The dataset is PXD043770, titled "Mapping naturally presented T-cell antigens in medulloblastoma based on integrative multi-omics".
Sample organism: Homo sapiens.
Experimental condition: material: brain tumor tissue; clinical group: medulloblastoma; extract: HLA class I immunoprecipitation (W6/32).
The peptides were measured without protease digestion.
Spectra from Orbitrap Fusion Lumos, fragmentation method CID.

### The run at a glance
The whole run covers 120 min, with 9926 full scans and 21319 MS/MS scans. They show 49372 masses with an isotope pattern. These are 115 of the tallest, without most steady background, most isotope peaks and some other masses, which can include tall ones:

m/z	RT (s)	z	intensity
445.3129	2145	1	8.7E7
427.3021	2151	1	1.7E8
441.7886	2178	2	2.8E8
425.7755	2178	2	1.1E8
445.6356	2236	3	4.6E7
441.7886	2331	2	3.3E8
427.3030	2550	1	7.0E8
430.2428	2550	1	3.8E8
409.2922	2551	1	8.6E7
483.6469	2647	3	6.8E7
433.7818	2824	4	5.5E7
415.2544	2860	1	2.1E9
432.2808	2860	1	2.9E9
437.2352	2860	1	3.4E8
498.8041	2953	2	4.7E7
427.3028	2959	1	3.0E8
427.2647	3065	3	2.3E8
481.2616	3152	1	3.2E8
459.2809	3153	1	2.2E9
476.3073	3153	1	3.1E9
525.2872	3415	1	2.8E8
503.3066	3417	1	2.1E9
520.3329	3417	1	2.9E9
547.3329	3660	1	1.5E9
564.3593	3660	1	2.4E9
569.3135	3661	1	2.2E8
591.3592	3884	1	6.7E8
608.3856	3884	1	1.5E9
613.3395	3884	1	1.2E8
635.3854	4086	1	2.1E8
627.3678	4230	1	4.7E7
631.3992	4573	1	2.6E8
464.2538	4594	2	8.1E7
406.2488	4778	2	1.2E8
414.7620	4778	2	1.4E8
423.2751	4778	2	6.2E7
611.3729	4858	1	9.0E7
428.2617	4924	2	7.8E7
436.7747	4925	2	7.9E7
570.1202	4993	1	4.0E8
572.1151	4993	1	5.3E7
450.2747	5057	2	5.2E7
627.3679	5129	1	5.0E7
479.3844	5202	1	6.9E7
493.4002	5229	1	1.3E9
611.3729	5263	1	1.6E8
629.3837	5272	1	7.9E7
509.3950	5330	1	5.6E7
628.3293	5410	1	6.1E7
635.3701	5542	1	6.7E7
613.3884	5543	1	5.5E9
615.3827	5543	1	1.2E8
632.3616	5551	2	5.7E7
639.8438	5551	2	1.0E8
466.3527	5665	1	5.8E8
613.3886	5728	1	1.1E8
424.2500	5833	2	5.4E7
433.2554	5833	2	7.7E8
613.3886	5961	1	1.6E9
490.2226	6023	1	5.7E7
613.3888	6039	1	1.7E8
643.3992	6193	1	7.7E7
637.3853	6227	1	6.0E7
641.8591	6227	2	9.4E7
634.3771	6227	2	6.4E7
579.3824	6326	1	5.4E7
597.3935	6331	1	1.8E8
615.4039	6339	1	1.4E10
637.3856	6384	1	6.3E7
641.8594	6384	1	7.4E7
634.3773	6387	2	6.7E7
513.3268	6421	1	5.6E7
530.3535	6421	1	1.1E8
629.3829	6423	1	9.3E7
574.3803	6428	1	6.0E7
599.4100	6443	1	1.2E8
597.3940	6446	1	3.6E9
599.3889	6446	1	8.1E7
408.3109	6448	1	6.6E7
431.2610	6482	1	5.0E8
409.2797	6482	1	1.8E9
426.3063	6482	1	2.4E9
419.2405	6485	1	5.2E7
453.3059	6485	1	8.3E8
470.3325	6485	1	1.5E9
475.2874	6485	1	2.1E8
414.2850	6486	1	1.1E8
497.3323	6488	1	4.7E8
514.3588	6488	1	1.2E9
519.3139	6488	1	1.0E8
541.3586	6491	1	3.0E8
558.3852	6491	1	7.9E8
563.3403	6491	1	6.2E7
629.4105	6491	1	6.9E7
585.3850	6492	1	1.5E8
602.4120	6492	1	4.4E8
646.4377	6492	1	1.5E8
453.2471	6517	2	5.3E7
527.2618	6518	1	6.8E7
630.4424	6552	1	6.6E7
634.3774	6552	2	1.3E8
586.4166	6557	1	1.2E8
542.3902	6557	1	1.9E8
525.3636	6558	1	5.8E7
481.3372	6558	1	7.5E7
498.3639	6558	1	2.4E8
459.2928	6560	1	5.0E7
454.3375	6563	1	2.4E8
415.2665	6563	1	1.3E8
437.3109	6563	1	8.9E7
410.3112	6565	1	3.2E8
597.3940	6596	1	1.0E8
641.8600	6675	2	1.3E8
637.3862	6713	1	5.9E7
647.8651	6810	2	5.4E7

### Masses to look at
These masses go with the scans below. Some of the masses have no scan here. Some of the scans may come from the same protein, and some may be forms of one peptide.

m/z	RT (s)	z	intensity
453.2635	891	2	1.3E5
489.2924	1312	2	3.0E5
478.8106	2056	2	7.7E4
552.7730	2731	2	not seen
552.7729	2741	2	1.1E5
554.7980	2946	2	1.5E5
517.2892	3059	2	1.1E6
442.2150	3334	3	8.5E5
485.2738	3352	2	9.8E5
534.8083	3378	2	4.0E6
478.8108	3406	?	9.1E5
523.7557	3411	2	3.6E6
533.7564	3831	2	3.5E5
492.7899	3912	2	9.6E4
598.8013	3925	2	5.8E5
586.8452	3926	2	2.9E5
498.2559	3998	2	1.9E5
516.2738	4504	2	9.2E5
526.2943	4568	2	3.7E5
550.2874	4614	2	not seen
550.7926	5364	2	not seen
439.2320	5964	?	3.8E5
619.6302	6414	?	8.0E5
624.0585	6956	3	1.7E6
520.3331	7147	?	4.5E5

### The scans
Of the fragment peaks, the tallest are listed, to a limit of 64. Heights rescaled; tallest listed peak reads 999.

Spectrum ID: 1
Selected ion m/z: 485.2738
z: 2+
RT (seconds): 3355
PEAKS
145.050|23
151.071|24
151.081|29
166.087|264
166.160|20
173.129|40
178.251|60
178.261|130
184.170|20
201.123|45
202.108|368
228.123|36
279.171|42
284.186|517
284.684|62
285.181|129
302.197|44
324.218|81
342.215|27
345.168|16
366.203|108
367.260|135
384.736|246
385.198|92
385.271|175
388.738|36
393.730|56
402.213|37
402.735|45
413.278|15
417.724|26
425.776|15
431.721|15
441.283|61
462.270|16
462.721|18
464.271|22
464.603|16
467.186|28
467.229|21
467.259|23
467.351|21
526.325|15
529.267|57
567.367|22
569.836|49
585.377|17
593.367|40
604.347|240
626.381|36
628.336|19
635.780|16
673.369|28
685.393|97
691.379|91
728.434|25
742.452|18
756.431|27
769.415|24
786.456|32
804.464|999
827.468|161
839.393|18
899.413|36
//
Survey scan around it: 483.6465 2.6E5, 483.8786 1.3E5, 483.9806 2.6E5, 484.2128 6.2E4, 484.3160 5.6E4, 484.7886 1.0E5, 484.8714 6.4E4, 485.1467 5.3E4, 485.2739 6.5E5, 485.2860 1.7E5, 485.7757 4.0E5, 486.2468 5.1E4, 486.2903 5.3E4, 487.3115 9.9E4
Peaks accounted for: 166.087 -> y(1); 279.171 -> y(2); 366.203 -> y(3); 529.267 -> y(4); 628.336 -> y(5); 756.431 -> y(6); 827.468 -> y(7); 342.215 -> b(4); 441.283 -> b(5); 604.347 -> b(6); 691.379 -> b(7); 804.464 -> b(8); 402.735 -> b(8)^2+; 673.369 -> b(7)-H2O; 786.456 -> b(8)-H2O; 393.730 -> b(8)-H2O^2+; 173.129 -> int. SL-CO; 201.123 -> int. SL; 462.270 -> int. AKVY
First choice: AAAKVYSLF
Assignment confidence: confident
Other possibilities: nothing close
Source protein: Latent-transforming growth factor beta-binding protein 2 (LTBP2, Q14767)

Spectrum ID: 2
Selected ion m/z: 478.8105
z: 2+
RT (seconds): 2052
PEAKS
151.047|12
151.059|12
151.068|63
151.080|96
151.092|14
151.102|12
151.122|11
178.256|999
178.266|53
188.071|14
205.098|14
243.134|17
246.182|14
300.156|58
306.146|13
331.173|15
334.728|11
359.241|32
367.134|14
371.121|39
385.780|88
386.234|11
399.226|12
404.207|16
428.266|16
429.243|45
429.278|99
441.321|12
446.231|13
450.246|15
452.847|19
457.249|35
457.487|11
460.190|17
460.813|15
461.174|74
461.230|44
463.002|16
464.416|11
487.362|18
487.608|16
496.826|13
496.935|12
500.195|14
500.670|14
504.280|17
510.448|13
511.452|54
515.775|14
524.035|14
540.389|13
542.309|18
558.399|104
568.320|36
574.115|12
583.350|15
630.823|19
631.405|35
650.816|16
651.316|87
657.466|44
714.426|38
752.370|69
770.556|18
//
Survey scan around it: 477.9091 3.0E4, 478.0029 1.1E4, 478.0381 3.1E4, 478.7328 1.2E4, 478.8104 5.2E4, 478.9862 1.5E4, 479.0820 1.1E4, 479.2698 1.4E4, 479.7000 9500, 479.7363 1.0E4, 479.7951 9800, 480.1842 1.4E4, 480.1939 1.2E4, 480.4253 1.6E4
Peaks accounted for: 246.182 -> y(2); 487.362 -> y(4); 558.399 -> y(5); 657.466 -> y(6); 770.556 -> y(7); 385.780 -> y(7)^2+; 300.156 -> b(3); 399.226 -> b(4); 583.350 -> b(6)
First choice: GELVALKKV
Assignment confidence: doubtful
Other possibilities: GEIVALKKV - doubtful; GELVAIKKV - doubtful
Source protein: Cyclin-dependent kinase 12 (CDK12, Q9NYV4) (or a close relative)

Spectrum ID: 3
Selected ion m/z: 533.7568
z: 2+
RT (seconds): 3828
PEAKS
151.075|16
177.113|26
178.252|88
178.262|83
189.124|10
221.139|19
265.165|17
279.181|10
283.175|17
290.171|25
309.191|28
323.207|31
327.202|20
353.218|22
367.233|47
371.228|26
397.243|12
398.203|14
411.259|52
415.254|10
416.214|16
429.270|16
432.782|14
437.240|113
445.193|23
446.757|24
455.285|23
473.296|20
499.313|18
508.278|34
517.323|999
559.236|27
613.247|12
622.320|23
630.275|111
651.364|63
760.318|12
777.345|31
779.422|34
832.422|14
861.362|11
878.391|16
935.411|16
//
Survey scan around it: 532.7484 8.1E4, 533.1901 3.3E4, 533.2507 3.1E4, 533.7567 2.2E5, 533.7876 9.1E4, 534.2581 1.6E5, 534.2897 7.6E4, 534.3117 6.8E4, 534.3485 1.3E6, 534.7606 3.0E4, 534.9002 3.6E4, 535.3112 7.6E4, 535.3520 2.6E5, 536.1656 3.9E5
Peaks accounted for: 189.124 -> y(2); 290.171 -> y(3); 437.240 -> y(4); 508.278 -> y(5); 622.320 -> y(6); 445.193 -> b(4); 559.236 -> b(5); 630.275 -> b(6); 777.345 -> b(7); 878.391 -> b(8); 935.411 -> b(9); 832.422 -> y(8)-H2O; 613.247 -> b(6)-NH3; 760.318 -> b(7)-NH3; 861.362 -> b(8)-NH3
First choice: SEVENAFTGL
Assignment confidence: confident
Other possibilities: nothing close
Source protein: Interphotoreceptor matrix proteoglycan 2 (IMPG2, Q9BZV3)

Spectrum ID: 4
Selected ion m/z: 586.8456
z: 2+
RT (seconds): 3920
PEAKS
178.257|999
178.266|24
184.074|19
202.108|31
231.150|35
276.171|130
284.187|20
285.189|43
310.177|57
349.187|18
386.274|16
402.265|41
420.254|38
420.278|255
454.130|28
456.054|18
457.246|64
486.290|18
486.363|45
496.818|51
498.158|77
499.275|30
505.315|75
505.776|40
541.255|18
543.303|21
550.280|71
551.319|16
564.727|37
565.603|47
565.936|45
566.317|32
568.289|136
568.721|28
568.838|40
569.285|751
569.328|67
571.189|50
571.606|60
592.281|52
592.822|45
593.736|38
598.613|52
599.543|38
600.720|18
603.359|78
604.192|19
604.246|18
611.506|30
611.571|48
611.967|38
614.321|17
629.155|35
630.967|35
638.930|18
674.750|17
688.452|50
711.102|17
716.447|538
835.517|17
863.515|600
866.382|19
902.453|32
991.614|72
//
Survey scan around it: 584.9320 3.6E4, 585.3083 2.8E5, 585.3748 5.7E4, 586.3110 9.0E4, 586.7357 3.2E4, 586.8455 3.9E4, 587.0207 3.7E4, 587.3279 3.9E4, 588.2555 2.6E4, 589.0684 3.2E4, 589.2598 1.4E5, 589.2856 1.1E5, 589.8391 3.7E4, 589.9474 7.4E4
Peaks accounted for: 310.177 -> y(2); 457.246 -> y(3); 603.359 -> b(5); 716.447 -> b(6); 863.515 -> b(7); 991.614 -> b(8); 688.452 -> a(6); 835.517 -> a(7)
First choice: RLFSVIFKY
Assignment confidence: confident
Other possibilities: nothing close
Source protein: 4'-phosphopantetheine phosphatase (PANK4, Q9NVE7)

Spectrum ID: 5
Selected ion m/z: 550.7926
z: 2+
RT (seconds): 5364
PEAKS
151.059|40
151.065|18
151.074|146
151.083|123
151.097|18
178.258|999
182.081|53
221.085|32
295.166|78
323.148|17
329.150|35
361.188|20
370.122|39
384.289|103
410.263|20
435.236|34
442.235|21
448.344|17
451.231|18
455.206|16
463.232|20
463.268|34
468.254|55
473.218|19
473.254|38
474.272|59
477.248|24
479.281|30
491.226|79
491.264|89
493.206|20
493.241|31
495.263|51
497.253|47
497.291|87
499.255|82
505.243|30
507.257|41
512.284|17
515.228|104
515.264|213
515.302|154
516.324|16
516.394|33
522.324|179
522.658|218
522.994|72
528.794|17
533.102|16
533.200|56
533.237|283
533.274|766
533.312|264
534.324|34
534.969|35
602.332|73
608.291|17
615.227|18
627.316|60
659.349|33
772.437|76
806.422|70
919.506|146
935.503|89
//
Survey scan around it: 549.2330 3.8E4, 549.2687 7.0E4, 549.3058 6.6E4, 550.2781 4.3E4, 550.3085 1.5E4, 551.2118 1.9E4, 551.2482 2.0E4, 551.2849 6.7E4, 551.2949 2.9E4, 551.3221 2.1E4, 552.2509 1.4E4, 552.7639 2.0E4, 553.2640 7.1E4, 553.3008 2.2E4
Peaks accounted for: 182.081 -> y(1); 295.166 -> y(2); 442.235 -> y(3); 499.255 -> y(4); 627.316 -> y(5); 361.188 -> b(3); 474.272 -> b(4); 602.332 -> b(5); 659.349 -> b(6); 806.422 -> b(7); 919.506 -> b(8)
First choice: NVFIQGFLY
Assignment confidence: fairly confident
Other possibilities: nothing close
Source protein: WASH complex subunit 4 (WASHC4, Q2M389)

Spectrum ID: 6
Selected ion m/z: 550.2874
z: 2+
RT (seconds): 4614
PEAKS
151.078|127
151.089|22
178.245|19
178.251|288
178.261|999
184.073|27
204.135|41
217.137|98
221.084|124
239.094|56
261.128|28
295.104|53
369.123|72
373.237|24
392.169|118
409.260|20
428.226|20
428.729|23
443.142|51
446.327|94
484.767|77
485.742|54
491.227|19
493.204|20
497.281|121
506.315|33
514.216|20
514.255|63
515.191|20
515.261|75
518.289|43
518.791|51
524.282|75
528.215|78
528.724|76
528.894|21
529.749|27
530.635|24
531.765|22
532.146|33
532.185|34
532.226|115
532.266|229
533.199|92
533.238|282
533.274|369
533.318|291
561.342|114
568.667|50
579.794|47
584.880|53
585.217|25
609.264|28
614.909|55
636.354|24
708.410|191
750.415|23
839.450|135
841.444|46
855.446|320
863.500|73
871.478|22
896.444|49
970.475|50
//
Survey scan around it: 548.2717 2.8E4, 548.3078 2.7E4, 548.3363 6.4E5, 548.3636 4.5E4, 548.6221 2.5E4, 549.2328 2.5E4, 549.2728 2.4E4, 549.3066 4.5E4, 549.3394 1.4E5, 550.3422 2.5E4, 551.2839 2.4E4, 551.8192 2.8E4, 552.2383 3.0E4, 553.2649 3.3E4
Peaks accounted for: 204.135 -> y(2); 561.342 -> y(5); 708.410 -> y(6); 855.446 -> y(7); 428.226 -> y(7)^2+; 484.767 -> y(8)^2+; 392.169 -> b(3); 896.444 -> b(7); 217.137 -> a(2); 518.289 -> precursor-CH4SO^2+; 518.791 -> precursor-CH4SO^2+ M+1
First choice: MIM[+15.9949]FPLFGK
Assignment confidence: fairly confident
Other possibilities: M[+15.9949]IMFPLFGK - doubtful
Source protein: Interphotoreceptor matrix proteoglycan 2 (IMPG2, Q9BZV3)

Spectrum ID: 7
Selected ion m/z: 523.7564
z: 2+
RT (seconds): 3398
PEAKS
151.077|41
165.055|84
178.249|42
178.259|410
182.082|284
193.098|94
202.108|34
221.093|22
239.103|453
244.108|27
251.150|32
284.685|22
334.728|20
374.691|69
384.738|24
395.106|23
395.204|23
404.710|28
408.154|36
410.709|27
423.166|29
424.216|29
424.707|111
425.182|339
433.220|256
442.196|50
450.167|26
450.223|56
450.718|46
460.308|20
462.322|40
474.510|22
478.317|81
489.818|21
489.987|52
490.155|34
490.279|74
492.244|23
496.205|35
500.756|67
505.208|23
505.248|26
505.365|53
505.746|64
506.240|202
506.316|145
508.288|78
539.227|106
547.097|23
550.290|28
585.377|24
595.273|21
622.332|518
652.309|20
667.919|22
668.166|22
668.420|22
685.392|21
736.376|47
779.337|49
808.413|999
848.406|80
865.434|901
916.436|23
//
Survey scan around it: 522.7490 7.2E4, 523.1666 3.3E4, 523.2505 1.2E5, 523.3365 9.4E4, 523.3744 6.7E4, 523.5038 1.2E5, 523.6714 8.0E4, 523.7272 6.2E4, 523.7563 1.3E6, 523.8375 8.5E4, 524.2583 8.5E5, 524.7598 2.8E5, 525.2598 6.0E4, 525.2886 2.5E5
Peaks accounted for: 182.082 -> y(1); 239.103 -> y(2); 425.182 -> y(3); 539.227 -> y(4); 652.309 -> y(5); 251.150 -> b(2); 395.204 -> b(4); 508.288 -> b(5); 622.332 -> b(6); 808.413 -> b(7); 404.710 -> b(7)^2+; 865.434 -> b(8); 433.220 -> b(8)^2+; 221.093 -> y(2)-H2O; 779.337 -> y(7)-NH3; 490.279 -> b(5)-H2O; 848.406 -> b(8)-NH3; 424.216 -> b(8)-H2O^2+; 424.707 -> b(8)-NH3^2+; 244.108 -> int. WG
First choice: HIGSLNWGY
Assignment confidence: confident
Other possibilities: nothing close
Source protein: Thioredoxin reductase 1, cytoplasmic (TXNRD1, Q16881)

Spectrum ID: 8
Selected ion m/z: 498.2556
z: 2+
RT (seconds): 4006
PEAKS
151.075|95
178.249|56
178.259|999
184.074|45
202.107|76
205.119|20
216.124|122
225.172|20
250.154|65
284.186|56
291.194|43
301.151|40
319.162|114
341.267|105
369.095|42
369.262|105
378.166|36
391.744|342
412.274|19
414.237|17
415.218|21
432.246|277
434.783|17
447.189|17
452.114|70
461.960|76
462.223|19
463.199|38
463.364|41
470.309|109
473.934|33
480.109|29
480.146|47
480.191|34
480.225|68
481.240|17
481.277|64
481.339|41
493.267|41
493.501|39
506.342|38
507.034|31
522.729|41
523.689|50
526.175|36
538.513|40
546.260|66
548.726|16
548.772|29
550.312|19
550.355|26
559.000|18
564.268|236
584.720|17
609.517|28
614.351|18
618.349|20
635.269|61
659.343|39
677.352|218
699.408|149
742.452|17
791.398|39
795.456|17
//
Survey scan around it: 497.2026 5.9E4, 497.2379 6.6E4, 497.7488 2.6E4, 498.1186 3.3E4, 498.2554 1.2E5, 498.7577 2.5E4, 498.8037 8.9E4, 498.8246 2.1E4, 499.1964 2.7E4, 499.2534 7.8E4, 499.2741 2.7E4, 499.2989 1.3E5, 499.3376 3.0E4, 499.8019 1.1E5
Peaks accounted for: 205.119 -> y(2); 319.162 -> y(3); 432.246 -> y(4); 618.349 -> y(6); 378.166 -> b(3); 564.268 -> b(5); 677.352 -> b(6); 791.398 -> b(7); 301.151 -> y(3)-H2O; 414.237 -> y(4)-H2O; 415.218 -> y(4)-NH3; 699.408 -> y(7)-H2O; 447.189 -> b(4)-H2O; 546.260 -> b(5)-H2O; 659.343 -> b(6)-H2O
First choice: YDVSVLNSV
Assignment confidence: confident
Other possibilities: nothing close
Source protein: Cadherin-5 (CDH5, P33151)

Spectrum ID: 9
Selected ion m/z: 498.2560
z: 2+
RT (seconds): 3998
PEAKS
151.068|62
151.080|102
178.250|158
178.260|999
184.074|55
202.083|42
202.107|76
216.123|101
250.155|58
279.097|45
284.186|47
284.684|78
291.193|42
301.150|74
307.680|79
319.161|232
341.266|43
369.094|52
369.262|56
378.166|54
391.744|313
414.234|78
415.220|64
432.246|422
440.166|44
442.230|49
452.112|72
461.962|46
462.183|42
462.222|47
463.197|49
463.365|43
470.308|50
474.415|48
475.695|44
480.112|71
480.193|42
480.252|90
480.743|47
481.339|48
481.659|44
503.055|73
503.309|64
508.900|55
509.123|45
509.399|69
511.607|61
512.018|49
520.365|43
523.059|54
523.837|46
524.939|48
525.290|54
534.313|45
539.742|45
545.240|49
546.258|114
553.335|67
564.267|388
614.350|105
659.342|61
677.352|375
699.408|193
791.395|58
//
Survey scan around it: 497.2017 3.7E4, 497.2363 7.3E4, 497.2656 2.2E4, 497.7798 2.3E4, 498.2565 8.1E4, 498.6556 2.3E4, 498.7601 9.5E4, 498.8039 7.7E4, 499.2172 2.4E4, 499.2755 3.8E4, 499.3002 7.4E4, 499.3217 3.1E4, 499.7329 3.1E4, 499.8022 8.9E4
Same precursor as scan 8 and at about the same time. Recurring here: that scan's b(3), b(5), b(6), b(7), y(3) and y(4).
Peaks accounted for: 319.161 -> y(3); 432.246 -> y(4); 279.097 -> b(2); 378.166 -> b(3); 564.267 -> b(5); 677.352 -> b(6); 791.395 -> b(7); 301.150 -> y(3)-H2O; 414.234 -> y(4)-H2O; 415.220 -> y(4)-NH3; 699.408 -> y(7)-H2O; 546.258 -> b(5)-H2O; 659.342 -> b(6)-H2O
First choice: YDVSVLNSV
Assignment confidence: confident
Other possibilities: nothing close
Source protein: Cadherin-5 (CDH5, P33151)

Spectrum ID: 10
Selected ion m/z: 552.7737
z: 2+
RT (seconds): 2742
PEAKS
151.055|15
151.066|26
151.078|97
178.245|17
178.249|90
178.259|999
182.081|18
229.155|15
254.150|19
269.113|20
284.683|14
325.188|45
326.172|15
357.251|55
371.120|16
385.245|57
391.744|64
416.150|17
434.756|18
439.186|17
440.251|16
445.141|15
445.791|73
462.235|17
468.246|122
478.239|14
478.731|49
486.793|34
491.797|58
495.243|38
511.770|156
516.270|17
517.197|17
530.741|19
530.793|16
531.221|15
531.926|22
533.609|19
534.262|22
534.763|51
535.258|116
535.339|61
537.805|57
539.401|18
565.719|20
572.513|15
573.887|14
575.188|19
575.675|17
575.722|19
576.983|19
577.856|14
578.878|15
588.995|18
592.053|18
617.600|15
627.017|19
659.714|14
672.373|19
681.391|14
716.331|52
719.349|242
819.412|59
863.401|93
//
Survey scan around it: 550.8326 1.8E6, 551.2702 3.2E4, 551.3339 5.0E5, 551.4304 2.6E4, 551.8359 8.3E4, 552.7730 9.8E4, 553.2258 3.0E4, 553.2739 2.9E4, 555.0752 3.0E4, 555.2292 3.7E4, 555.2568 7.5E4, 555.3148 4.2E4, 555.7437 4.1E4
Peaks accounted for: 182.081 -> y(1); 269.113 -> y(2); 416.150 -> y(3); 517.197 -> y(4); 716.331 -> y(6); 863.401 -> y(7); 462.235 -> b(8)^2+; 672.373 -> b(6)-NH3; 819.412 -> b(7)-NH3
First choice: QLFKATM[+15.9949]SY
Assignment confidence: fairly confident
Other possibilities: nothing close
Source protein: Tetratricopeptide repeat protein 19, mitochondrial (TTC19, Q6DKK2)

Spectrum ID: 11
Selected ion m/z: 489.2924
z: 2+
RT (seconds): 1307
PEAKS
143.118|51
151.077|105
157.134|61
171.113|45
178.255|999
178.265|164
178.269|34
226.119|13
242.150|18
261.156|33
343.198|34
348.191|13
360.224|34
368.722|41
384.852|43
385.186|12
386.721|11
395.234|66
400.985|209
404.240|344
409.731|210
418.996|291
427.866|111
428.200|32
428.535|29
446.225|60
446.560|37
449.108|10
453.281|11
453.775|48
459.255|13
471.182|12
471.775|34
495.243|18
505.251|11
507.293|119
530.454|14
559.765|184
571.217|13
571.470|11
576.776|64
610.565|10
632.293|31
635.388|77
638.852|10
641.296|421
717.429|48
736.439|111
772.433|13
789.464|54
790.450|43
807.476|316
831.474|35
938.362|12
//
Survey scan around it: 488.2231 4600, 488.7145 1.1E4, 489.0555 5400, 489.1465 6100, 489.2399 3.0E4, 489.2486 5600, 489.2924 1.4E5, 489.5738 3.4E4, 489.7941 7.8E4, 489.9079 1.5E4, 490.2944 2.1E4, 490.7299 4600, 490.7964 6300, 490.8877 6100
Peaks accounted for: 261.156 -> y(2); 360.224 -> y(3); 507.293 -> y(4); 635.388 -> y(5); 736.439 -> y(6); 368.722 -> y(6)^2+; 807.476 -> y(7); 404.240 -> y(7)^2+; 453.775 -> y(8)^2+; 171.113 -> b(2); 242.150 -> b(3); 343.198 -> b(4); 717.429 -> b(7); 831.474 -> b(8); 789.464 -> y(7)-H2O; 790.450 -> y(7)-NH3; 395.234 -> y(7)-H2O^2+; 453.281 -> b(5)-H2O; 143.118 -> a(2)
First choice: AVATKFVNK
Assignment confidence: confident
Other possibilities: nothing close
Source protein: Triple functional domain protein (TRIO, O75962)

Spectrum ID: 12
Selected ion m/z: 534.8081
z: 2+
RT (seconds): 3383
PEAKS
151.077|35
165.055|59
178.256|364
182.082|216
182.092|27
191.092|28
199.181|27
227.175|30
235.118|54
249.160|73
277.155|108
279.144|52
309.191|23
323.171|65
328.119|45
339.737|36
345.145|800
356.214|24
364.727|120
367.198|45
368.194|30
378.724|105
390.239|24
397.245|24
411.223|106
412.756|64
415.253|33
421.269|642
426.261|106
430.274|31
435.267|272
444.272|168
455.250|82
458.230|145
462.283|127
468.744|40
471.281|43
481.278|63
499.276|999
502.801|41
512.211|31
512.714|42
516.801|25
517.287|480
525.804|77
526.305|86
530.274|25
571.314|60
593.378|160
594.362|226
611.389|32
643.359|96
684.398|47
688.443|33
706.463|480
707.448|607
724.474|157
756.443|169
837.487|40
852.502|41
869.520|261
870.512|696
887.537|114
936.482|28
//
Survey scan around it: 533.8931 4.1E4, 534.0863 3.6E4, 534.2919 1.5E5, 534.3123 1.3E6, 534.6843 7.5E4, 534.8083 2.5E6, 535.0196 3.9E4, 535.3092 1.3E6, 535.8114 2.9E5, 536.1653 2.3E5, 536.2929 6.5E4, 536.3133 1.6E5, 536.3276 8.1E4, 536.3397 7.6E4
Peaks accounted for: 182.082 -> y(1); 345.145 -> y(2); 458.230 -> y(3); 571.314 -> y(4); 684.398 -> y(5); 869.520 -> y(7); 611.389 -> b(6); 724.474 -> b(7); 887.537 -> b(8); 444.272 -> b(8)^2+; 182.092 -> b(2)-H2O; 368.194 -> b(4)-NH3; 481.278 -> b(5)-NH3; 593.378 -> b(6)-H2O; 594.362 -> b(6)-NH3; 706.463 -> b(7)-H2O; 707.448 -> b(7)-NH3; 870.512 -> b(8)-NH3; 525.804 -> precursor-H2O^2+; 199.181 -> int. IL-CO; 227.175 -> int. IL; 249.160 -> int. LY-CO; 277.155 -> int. LY; 390.239 -> int. LLY; 526.305 -> precursor-H2O^2+ M+1
First choice: QAGKILLYY
Assignment confidence: confident
Other possibilities: nothing close
Source protein: Heparan-alpha-glucosaminide N-acetyltransferase (HGSNAT, Q68CP4)

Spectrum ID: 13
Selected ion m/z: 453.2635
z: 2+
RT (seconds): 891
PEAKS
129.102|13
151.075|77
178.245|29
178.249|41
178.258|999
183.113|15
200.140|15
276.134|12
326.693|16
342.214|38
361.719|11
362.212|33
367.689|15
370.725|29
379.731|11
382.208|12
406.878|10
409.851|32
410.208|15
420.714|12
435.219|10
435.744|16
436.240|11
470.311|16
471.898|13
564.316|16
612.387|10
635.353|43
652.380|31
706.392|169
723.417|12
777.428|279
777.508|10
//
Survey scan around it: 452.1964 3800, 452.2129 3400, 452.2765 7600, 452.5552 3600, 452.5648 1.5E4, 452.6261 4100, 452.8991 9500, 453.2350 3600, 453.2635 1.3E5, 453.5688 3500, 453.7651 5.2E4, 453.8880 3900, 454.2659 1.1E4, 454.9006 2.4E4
Peaks accounted for: 564.316 -> y(5); 635.353 -> y(6); 706.392 -> y(7); 777.428 -> y(8); 200.140 -> b(2); 342.214 -> b(4); 470.311 -> b(5); 612.387 -> b(7); 370.725 -> b(8)^2+; 276.134 -> y(2)-H2O; 183.113 -> b(2)-NH3; 723.417 -> b(8)-NH3; 361.719 -> b(8)-H2O^2+; 362.212 -> b(8)-NH3^2+
First choice: KAAAKAAQF
Assignment confidence: confident
Other possibilities: nothing close
Source protein: Elastin (ELN, P15502)

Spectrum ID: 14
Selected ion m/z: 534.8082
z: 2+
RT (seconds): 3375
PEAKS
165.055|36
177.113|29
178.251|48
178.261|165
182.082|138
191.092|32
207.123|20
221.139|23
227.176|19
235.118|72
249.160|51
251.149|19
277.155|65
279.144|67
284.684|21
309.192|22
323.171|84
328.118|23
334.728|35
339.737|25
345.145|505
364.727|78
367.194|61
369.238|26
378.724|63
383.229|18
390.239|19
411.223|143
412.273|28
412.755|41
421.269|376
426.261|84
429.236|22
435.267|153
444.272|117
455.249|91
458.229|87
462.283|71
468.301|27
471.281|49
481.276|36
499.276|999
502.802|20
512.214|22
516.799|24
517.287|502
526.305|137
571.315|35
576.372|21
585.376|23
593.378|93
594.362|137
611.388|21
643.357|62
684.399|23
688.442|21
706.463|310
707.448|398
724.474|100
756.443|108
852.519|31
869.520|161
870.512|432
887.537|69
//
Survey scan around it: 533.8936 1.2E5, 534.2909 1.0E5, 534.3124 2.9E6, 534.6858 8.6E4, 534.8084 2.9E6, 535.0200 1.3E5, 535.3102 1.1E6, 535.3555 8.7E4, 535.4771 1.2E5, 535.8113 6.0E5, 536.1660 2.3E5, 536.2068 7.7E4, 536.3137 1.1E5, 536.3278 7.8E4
Same precursor as scan 12 and at about the same time. Recurring here: that scan's b(8), b(8)^2+, y(1), y(2), y(3), y(4), y(5) and y(7).
Peaks accounted for: 182.082 -> y(1); 345.145 -> y(2); 458.229 -> y(3); 571.315 -> y(4); 684.399 -> y(5); 869.520 -> y(7); 611.388 -> b(6); 724.474 -> b(7); 887.537 -> b(8); 444.272 -> b(8)^2+; 481.276 -> b(5)-NH3; 593.378 -> b(6)-H2O; 594.362 -> b(6)-NH3; 706.463 -> b(7)-H2O; 707.448 -> b(7)-NH3; 870.512 -> b(8)-NH3; 227.176 -> int. IL; 249.160 -> int. LY-CO; 277.155 -> int. LY; 390.239 -> int. LLY
First choice: QAGKILLYY
Assignment confidence: fairly confident
Other possibilities: KVVGNLLYY - doubtful
Source protein: Heparan-alpha-glucosaminide N-acetyltransferase (HGSNAT, Q68CP4)

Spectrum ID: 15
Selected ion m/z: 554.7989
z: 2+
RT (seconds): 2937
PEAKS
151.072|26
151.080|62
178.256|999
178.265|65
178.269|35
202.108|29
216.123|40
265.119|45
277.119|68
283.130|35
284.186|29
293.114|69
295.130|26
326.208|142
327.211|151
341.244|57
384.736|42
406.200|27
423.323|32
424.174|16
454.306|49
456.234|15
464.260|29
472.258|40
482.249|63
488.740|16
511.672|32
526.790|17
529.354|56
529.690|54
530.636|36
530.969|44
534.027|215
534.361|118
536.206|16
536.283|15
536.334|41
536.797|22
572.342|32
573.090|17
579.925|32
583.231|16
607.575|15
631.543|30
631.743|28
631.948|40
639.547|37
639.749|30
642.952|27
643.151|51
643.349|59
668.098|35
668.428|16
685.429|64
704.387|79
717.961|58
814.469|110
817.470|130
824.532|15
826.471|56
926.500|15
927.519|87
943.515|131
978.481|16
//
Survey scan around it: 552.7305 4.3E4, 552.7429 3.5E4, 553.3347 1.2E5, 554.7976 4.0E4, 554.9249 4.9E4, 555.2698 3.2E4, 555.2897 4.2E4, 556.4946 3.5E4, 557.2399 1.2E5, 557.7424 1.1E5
Peaks accounted for: 295.130 -> y(2); 424.174 -> y(3); 572.342 -> b(5); 685.429 -> b(6); 814.469 -> b(7); 943.515 -> b(8); 472.258 -> b(8)^2+; 277.119 -> y(2)-H2O; 326.208 -> b(3)-NH3
First choice: KTITQIEEF
Assignment confidence: confident
Other possibilities: nothing close
Source protein: Polycomb protein SUZ12 (SUZ12, Q15022)

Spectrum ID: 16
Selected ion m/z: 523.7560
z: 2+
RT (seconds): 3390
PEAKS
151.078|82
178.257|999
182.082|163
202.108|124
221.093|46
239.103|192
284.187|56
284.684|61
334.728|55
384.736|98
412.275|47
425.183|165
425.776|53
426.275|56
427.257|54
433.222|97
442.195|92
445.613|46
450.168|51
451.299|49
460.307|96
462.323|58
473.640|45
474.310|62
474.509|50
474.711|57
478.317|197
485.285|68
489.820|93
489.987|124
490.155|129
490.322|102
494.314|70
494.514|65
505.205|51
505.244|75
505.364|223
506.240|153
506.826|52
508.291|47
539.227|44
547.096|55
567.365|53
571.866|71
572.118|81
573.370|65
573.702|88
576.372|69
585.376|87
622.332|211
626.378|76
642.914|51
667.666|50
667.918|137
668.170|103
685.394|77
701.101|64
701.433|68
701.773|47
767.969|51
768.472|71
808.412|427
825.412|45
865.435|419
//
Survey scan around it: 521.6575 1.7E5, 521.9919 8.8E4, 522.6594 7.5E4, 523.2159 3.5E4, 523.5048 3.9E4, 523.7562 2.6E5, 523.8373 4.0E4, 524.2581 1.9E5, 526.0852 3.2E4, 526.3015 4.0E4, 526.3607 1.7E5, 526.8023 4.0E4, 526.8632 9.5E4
The same precursor as scan 7 and at about the same time. Shared peaks include that scan's b(6), b(7), b(8), b(8)^2+, y(1), y(2), y(3) and y(4).
Peaks accounted for: 182.082 -> y(1); 239.103 -> y(2); 425.183 -> y(3); 539.227 -> y(4); 508.291 -> b(5); 622.332 -> b(6); 808.412 -> b(7); 865.435 -> b(8); 433.222 -> b(8)^2+; 221.093 -> y(2)-H2O
First choice: HIGSLNWGY
Assignment confidence: confident
Other possibilities: nothing close
Source protein: Thioredoxin reductase 1, cytoplasmic (TXNRD1, Q16881)

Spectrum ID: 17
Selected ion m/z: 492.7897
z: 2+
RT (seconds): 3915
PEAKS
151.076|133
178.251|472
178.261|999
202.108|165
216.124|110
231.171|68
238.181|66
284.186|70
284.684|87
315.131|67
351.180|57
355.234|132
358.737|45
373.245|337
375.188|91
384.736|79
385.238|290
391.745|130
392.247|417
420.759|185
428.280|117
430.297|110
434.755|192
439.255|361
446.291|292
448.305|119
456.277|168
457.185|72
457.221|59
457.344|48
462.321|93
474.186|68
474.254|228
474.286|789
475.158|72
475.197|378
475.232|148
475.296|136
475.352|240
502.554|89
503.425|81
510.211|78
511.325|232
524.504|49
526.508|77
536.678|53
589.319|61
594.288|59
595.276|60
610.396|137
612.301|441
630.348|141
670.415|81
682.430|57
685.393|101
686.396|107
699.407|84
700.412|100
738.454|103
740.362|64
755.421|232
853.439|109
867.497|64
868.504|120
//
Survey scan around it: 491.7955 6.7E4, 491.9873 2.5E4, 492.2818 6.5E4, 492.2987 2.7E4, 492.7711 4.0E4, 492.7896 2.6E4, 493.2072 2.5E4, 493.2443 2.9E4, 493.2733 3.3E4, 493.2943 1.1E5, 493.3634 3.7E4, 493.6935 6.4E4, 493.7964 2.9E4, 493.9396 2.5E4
Peaks accounted for: nothing assigned
First choice: unknown
Seems to contain ions of: AENPSIQLL/2 at m/z 492.77, with 315.131 -> b(3); 373.245 -> y(3); 612.301 -> b(6); 670.415 -> y(6); 740.362 -> b(7); 853.439 -> b(8)

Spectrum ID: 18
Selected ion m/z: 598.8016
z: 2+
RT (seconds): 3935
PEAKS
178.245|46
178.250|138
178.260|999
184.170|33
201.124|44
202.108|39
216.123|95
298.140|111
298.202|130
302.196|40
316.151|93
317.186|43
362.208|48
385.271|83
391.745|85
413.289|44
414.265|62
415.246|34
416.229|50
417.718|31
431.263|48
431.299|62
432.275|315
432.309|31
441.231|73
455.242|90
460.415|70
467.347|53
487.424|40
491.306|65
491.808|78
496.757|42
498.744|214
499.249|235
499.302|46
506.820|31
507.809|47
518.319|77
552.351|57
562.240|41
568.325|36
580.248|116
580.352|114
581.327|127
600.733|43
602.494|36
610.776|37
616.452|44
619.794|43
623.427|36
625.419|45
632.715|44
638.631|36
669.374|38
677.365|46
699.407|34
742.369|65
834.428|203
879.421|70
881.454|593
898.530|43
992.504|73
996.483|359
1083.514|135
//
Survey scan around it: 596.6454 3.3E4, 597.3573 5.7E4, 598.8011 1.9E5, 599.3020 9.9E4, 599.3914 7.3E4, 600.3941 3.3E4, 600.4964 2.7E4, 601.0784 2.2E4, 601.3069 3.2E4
Peaks accounted for: 455.242 -> y(3); 568.325 -> y(4); 669.374 -> y(5); 881.454 -> y(7); 441.231 -> y(7)^2+; 996.483 -> y(8); 498.744 -> y(8)^2+; 1083.514 -> y(9); 201.124 -> b(2); 316.151 -> b(3); 742.369 -> b(7); 879.421 -> b(8); 992.504 -> b(9); 496.757 -> b(9)^2+; 298.140 -> b(3)-H2O; 677.365 -> int. PDTLHI; 499.249 -> y(8)^2+ M+1
First choice: ISDPDTLHIW
Assignment confidence: confident
Other possibilities: nothing close
Source protein: Plexin-D1 (PLXND1, Q9Y4D7)

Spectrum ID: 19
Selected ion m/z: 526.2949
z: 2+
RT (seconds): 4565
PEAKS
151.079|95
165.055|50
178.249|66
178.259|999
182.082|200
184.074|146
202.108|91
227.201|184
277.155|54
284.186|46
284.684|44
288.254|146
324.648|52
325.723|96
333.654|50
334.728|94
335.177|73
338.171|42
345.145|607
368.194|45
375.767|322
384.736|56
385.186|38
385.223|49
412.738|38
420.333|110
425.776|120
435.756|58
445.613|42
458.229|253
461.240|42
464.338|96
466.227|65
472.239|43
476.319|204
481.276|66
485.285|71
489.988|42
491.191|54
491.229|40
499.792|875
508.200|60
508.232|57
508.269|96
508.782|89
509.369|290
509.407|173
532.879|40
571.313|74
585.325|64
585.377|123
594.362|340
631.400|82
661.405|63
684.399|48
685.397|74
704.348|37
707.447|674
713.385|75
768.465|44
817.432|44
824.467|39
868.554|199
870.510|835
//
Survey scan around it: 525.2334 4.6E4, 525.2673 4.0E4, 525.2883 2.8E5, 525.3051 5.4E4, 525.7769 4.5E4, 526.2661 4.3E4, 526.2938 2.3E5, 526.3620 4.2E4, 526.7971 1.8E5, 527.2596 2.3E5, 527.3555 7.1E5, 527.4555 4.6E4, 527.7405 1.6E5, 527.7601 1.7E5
Compared with scan 12, the neutral mass is about 17.03 Da lighter. Shared peaks include that scan's y(1), y(2), y(3), y(4) and y(5). Shifted by that mass, divided by the ion's charge: scan 12's b(6) to 594.362, b(7) to 707.447, b(8) to 870.510, b(8)^2+ to 435.756.
Peaks accounted for: 182.082 -> y(1); 345.145 -> y(2); 458.229 -> y(3); 571.313 -> y(4); 684.399 -> y(5); 368.194 -> b(4); 481.276 -> b(5); 594.362 -> b(6); 707.447 -> b(7); 870.510 -> b(8); 435.756 -> b(8)^2+
First choice: [-17.0265]-QAGKILLYY
Assignment confidence: confident
Other possibilities: nothing close
Source protein: Heparan-alpha-glucosaminide N-acetyltransferase (HGSNAT, Q68CP4)

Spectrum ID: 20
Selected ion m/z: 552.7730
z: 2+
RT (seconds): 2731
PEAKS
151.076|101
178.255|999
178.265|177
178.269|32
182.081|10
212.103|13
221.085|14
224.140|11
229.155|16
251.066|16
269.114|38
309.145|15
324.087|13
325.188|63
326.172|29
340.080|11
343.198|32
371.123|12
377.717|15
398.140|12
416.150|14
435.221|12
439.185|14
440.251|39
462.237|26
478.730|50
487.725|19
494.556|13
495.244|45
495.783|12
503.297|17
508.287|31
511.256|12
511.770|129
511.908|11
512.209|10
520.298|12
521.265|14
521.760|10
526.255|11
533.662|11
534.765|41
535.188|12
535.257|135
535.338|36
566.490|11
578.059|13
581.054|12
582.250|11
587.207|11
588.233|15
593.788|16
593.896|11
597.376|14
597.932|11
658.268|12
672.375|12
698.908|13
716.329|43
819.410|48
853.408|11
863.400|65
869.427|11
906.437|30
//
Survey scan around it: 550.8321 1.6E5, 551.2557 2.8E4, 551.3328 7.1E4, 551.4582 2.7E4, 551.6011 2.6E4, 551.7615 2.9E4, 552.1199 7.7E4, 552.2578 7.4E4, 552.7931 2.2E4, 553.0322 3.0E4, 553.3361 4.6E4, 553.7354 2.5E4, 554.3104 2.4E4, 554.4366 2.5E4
The same precursor as scan 10 and at about the same time. Recurring here: scan 10's b(8)^2+, y(1), y(2), y(3), y(6) and y(7).
Peaks accounted for: 182.081 -> y(1); 269.114 -> y(2); 416.150 -> y(3); 588.233 -> y(5); 716.329 -> y(6); 863.400 -> y(7); 462.237 -> b(8)^2+; 398.140 -> y(3)-H2O; 224.140 -> b(2)-H2O; 672.375 -> b(6)-NH3; 819.410 -> b(7)-NH3; 906.437 -> b(8)-NH3
First choice: QLFKATM[+15.9949]SY
Assignment confidence: fairly confident
Other possibilities: nothing close
Source protein: Tetratricopeptide repeat protein 19, mitochondrial (TTC19, Q6DKK2)

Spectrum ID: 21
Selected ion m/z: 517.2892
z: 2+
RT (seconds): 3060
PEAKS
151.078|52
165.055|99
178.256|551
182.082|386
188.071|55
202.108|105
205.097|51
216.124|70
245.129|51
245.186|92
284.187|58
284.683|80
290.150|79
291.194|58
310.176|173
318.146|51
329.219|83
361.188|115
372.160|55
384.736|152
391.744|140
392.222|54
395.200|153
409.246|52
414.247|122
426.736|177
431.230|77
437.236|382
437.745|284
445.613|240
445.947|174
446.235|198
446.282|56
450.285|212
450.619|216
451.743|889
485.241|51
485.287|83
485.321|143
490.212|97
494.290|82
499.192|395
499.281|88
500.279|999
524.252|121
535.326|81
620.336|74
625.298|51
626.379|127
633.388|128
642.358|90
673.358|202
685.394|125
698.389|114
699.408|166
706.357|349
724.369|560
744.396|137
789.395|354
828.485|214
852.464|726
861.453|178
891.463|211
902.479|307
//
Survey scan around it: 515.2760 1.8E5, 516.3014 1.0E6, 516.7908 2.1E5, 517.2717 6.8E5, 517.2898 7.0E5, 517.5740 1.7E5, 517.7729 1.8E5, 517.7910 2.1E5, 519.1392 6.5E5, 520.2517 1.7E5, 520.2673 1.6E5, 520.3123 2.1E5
Peaks accounted for: 245.186 -> y(2); 392.222 -> y(3); 620.336 -> y(5); 414.247 -> b(4); 642.358 -> b(6); 789.395 -> b(7); 395.200 -> b(7)^2+; 902.479 -> b(8); 451.743 -> b(8)^2+; 485.287 -> precursor-CH4SO^2+
First choice: RSAVVEM[+15.9949]LI
Assignment confidence: leaning
Other possibilities: GRTVLDM[+15.9949]LI - doubtful
Source protein: Scaffold protein ILK (ILK, Q13418), if the peptide is right
Probably mixed in: AAFAYTVKY/2 at m/z 517.27, with 182.082 -> y(1); 290.150 -> b(3); 310.176 -> y(2); 361.188 -> b(4); 409.246 -> y(3); 524.252 -> b(5); 625.298 -> b(6); 673.358 -> y(5); 724.369 -> b(7); 744.396 -> y(6); 852.464 -> b(8); 891.463 -> y(7)

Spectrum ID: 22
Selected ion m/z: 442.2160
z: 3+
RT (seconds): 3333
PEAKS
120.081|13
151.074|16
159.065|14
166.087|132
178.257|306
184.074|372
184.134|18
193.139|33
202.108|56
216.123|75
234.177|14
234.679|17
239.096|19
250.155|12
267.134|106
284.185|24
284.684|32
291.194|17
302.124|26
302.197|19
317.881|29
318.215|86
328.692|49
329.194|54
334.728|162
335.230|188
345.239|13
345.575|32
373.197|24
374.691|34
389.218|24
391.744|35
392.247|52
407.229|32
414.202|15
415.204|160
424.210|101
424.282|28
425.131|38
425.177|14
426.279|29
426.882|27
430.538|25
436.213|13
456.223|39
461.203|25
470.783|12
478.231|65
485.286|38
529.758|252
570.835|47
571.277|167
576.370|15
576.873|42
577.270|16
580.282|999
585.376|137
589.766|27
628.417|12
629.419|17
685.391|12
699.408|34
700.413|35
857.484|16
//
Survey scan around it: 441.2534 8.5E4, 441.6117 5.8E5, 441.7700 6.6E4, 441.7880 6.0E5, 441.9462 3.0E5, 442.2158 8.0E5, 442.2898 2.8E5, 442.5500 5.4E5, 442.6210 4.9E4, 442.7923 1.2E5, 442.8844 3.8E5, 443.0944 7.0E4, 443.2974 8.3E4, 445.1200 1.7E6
Peaks accounted for: 166.087 -> y(1); 267.134 -> y(2); 414.202 -> y(3); 577.270 -> y(4); 424.210 -> y(6)^2+; 478.231 -> b(4); 374.691 -> b(6)^2+; 456.223 -> b(7)^2+; 529.758 -> b(8)^2+; 580.282 -> b(9)^2+; 415.204 -> y(6)-H2O^2+; 589.766 -> y(9)-H2O^2+; 461.203 -> b(4)-NH3; 571.277 -> b(9)-H2O^2+; 436.213 -> precursor-H2O^3+; 120.081 -> F immonium
First choice: KSFDNRYFTF
Assignment confidence: confident
Other possibilities: nothing close
Source protein: von Willebrand factor (VWF, P04275)

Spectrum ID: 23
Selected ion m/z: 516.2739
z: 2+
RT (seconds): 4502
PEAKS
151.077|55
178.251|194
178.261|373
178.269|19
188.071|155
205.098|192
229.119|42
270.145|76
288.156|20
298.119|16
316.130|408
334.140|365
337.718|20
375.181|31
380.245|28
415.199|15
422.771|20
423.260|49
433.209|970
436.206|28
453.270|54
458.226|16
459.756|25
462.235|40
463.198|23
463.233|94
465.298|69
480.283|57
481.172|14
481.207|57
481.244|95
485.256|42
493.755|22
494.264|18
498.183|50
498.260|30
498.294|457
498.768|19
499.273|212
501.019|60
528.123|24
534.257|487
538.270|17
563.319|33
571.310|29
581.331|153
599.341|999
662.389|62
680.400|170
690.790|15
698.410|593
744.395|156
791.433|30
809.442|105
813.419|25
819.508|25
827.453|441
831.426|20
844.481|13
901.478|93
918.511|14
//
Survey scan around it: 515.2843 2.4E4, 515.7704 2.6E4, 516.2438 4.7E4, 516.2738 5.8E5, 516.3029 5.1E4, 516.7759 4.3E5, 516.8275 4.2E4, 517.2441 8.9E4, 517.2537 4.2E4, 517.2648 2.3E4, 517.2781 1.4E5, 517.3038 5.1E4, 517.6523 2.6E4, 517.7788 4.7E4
Peaks accounted for: 205.098 -> y(1); 334.140 -> y(2); 433.209 -> y(3); 534.257 -> y(4); 744.395 -> y(6); 831.426 -> y(7); 288.156 -> b(3); 498.294 -> b(5); 599.341 -> b(6); 698.410 -> b(7); 827.453 -> b(8); 316.130 -> y(2)-H2O; 415.199 -> y(3)-H2O; 813.419 -> y(7)-H2O; 270.145 -> b(3)-H2O; 480.283 -> b(5)-H2O; 581.331 -> b(6)-H2O; 680.400 -> b(7)-H2O; 809.442 -> b(8)-H2O; 229.119 -> int. VE
First choice: VTSPLTVEW
Assignment confidence: confident
Other possibilities: nothing close
Source protein: HLA class II histocompatibility antigen, DRB1 beta chain (HLA-DRB1, P01911) (or a close relative)

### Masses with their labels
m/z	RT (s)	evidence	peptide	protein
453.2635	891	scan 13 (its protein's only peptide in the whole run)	KAAAKAAQF	ELN (rests on one peptide)
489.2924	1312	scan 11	AVATKFVNK	TRIO
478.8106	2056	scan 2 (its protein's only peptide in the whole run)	GELVALKKV (I or L uncertain)	CDK12 (or a close relative) (rests on one peptide)
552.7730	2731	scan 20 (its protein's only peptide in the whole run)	QLFKATM[+15.9949]SY	TTC19 (rests on one peptide)
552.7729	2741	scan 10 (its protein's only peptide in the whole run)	QLFKATM[+15.9949]SY	TTC19 (rests on one peptide)
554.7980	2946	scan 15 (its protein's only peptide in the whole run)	KTITQIEEF	SUZ12 (rests on one peptide)
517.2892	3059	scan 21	RSAVVEM[+15.9949]LI (uncertain)	ILK, if the peptide is right
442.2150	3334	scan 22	KSFDNRYFTF	VWF
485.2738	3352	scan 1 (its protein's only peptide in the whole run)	AAAKVYSLF	LTBP2 (rests on one peptide)
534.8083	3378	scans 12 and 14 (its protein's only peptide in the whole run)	QAGKILLYY	HGSNAT (rests on one peptide)
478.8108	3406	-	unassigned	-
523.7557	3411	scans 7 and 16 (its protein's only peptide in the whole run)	HIGSLNWGY	TXNRD1 (rests on one peptide)
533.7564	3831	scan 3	SEVENAFTGL	IMPG2
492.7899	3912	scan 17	unassigned	-
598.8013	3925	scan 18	ISDPDTLHIW	PLXND1
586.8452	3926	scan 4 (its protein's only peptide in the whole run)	RLFSVIFKY	PANK4 (rests on one peptide)
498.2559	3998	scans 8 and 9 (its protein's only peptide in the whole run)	YDVSVLNSV	CDH5 (rests on one peptide)
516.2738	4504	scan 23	VTSPLTVEW	HLA-DRB1 (or a close relative)
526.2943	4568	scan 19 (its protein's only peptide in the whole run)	[-17.0265]-QAGKILLYY	HGSNAT (rests on one peptide)
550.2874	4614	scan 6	MIM[+15.9949]FPLFGK (site uncertain)	IMPG2
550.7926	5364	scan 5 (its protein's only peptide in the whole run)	NVFIQGFLY	WASHC4 (rests on one peptide)
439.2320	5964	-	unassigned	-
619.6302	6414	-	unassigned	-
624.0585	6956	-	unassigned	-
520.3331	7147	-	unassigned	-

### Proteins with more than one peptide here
- Scans 3 and 6: 2 peptides of Interphotoreceptor matrix proteoglycan 2 (IMPG2, Q9BZV3). These scans cover residues 1-9 and 275-284 of its 1241 residues.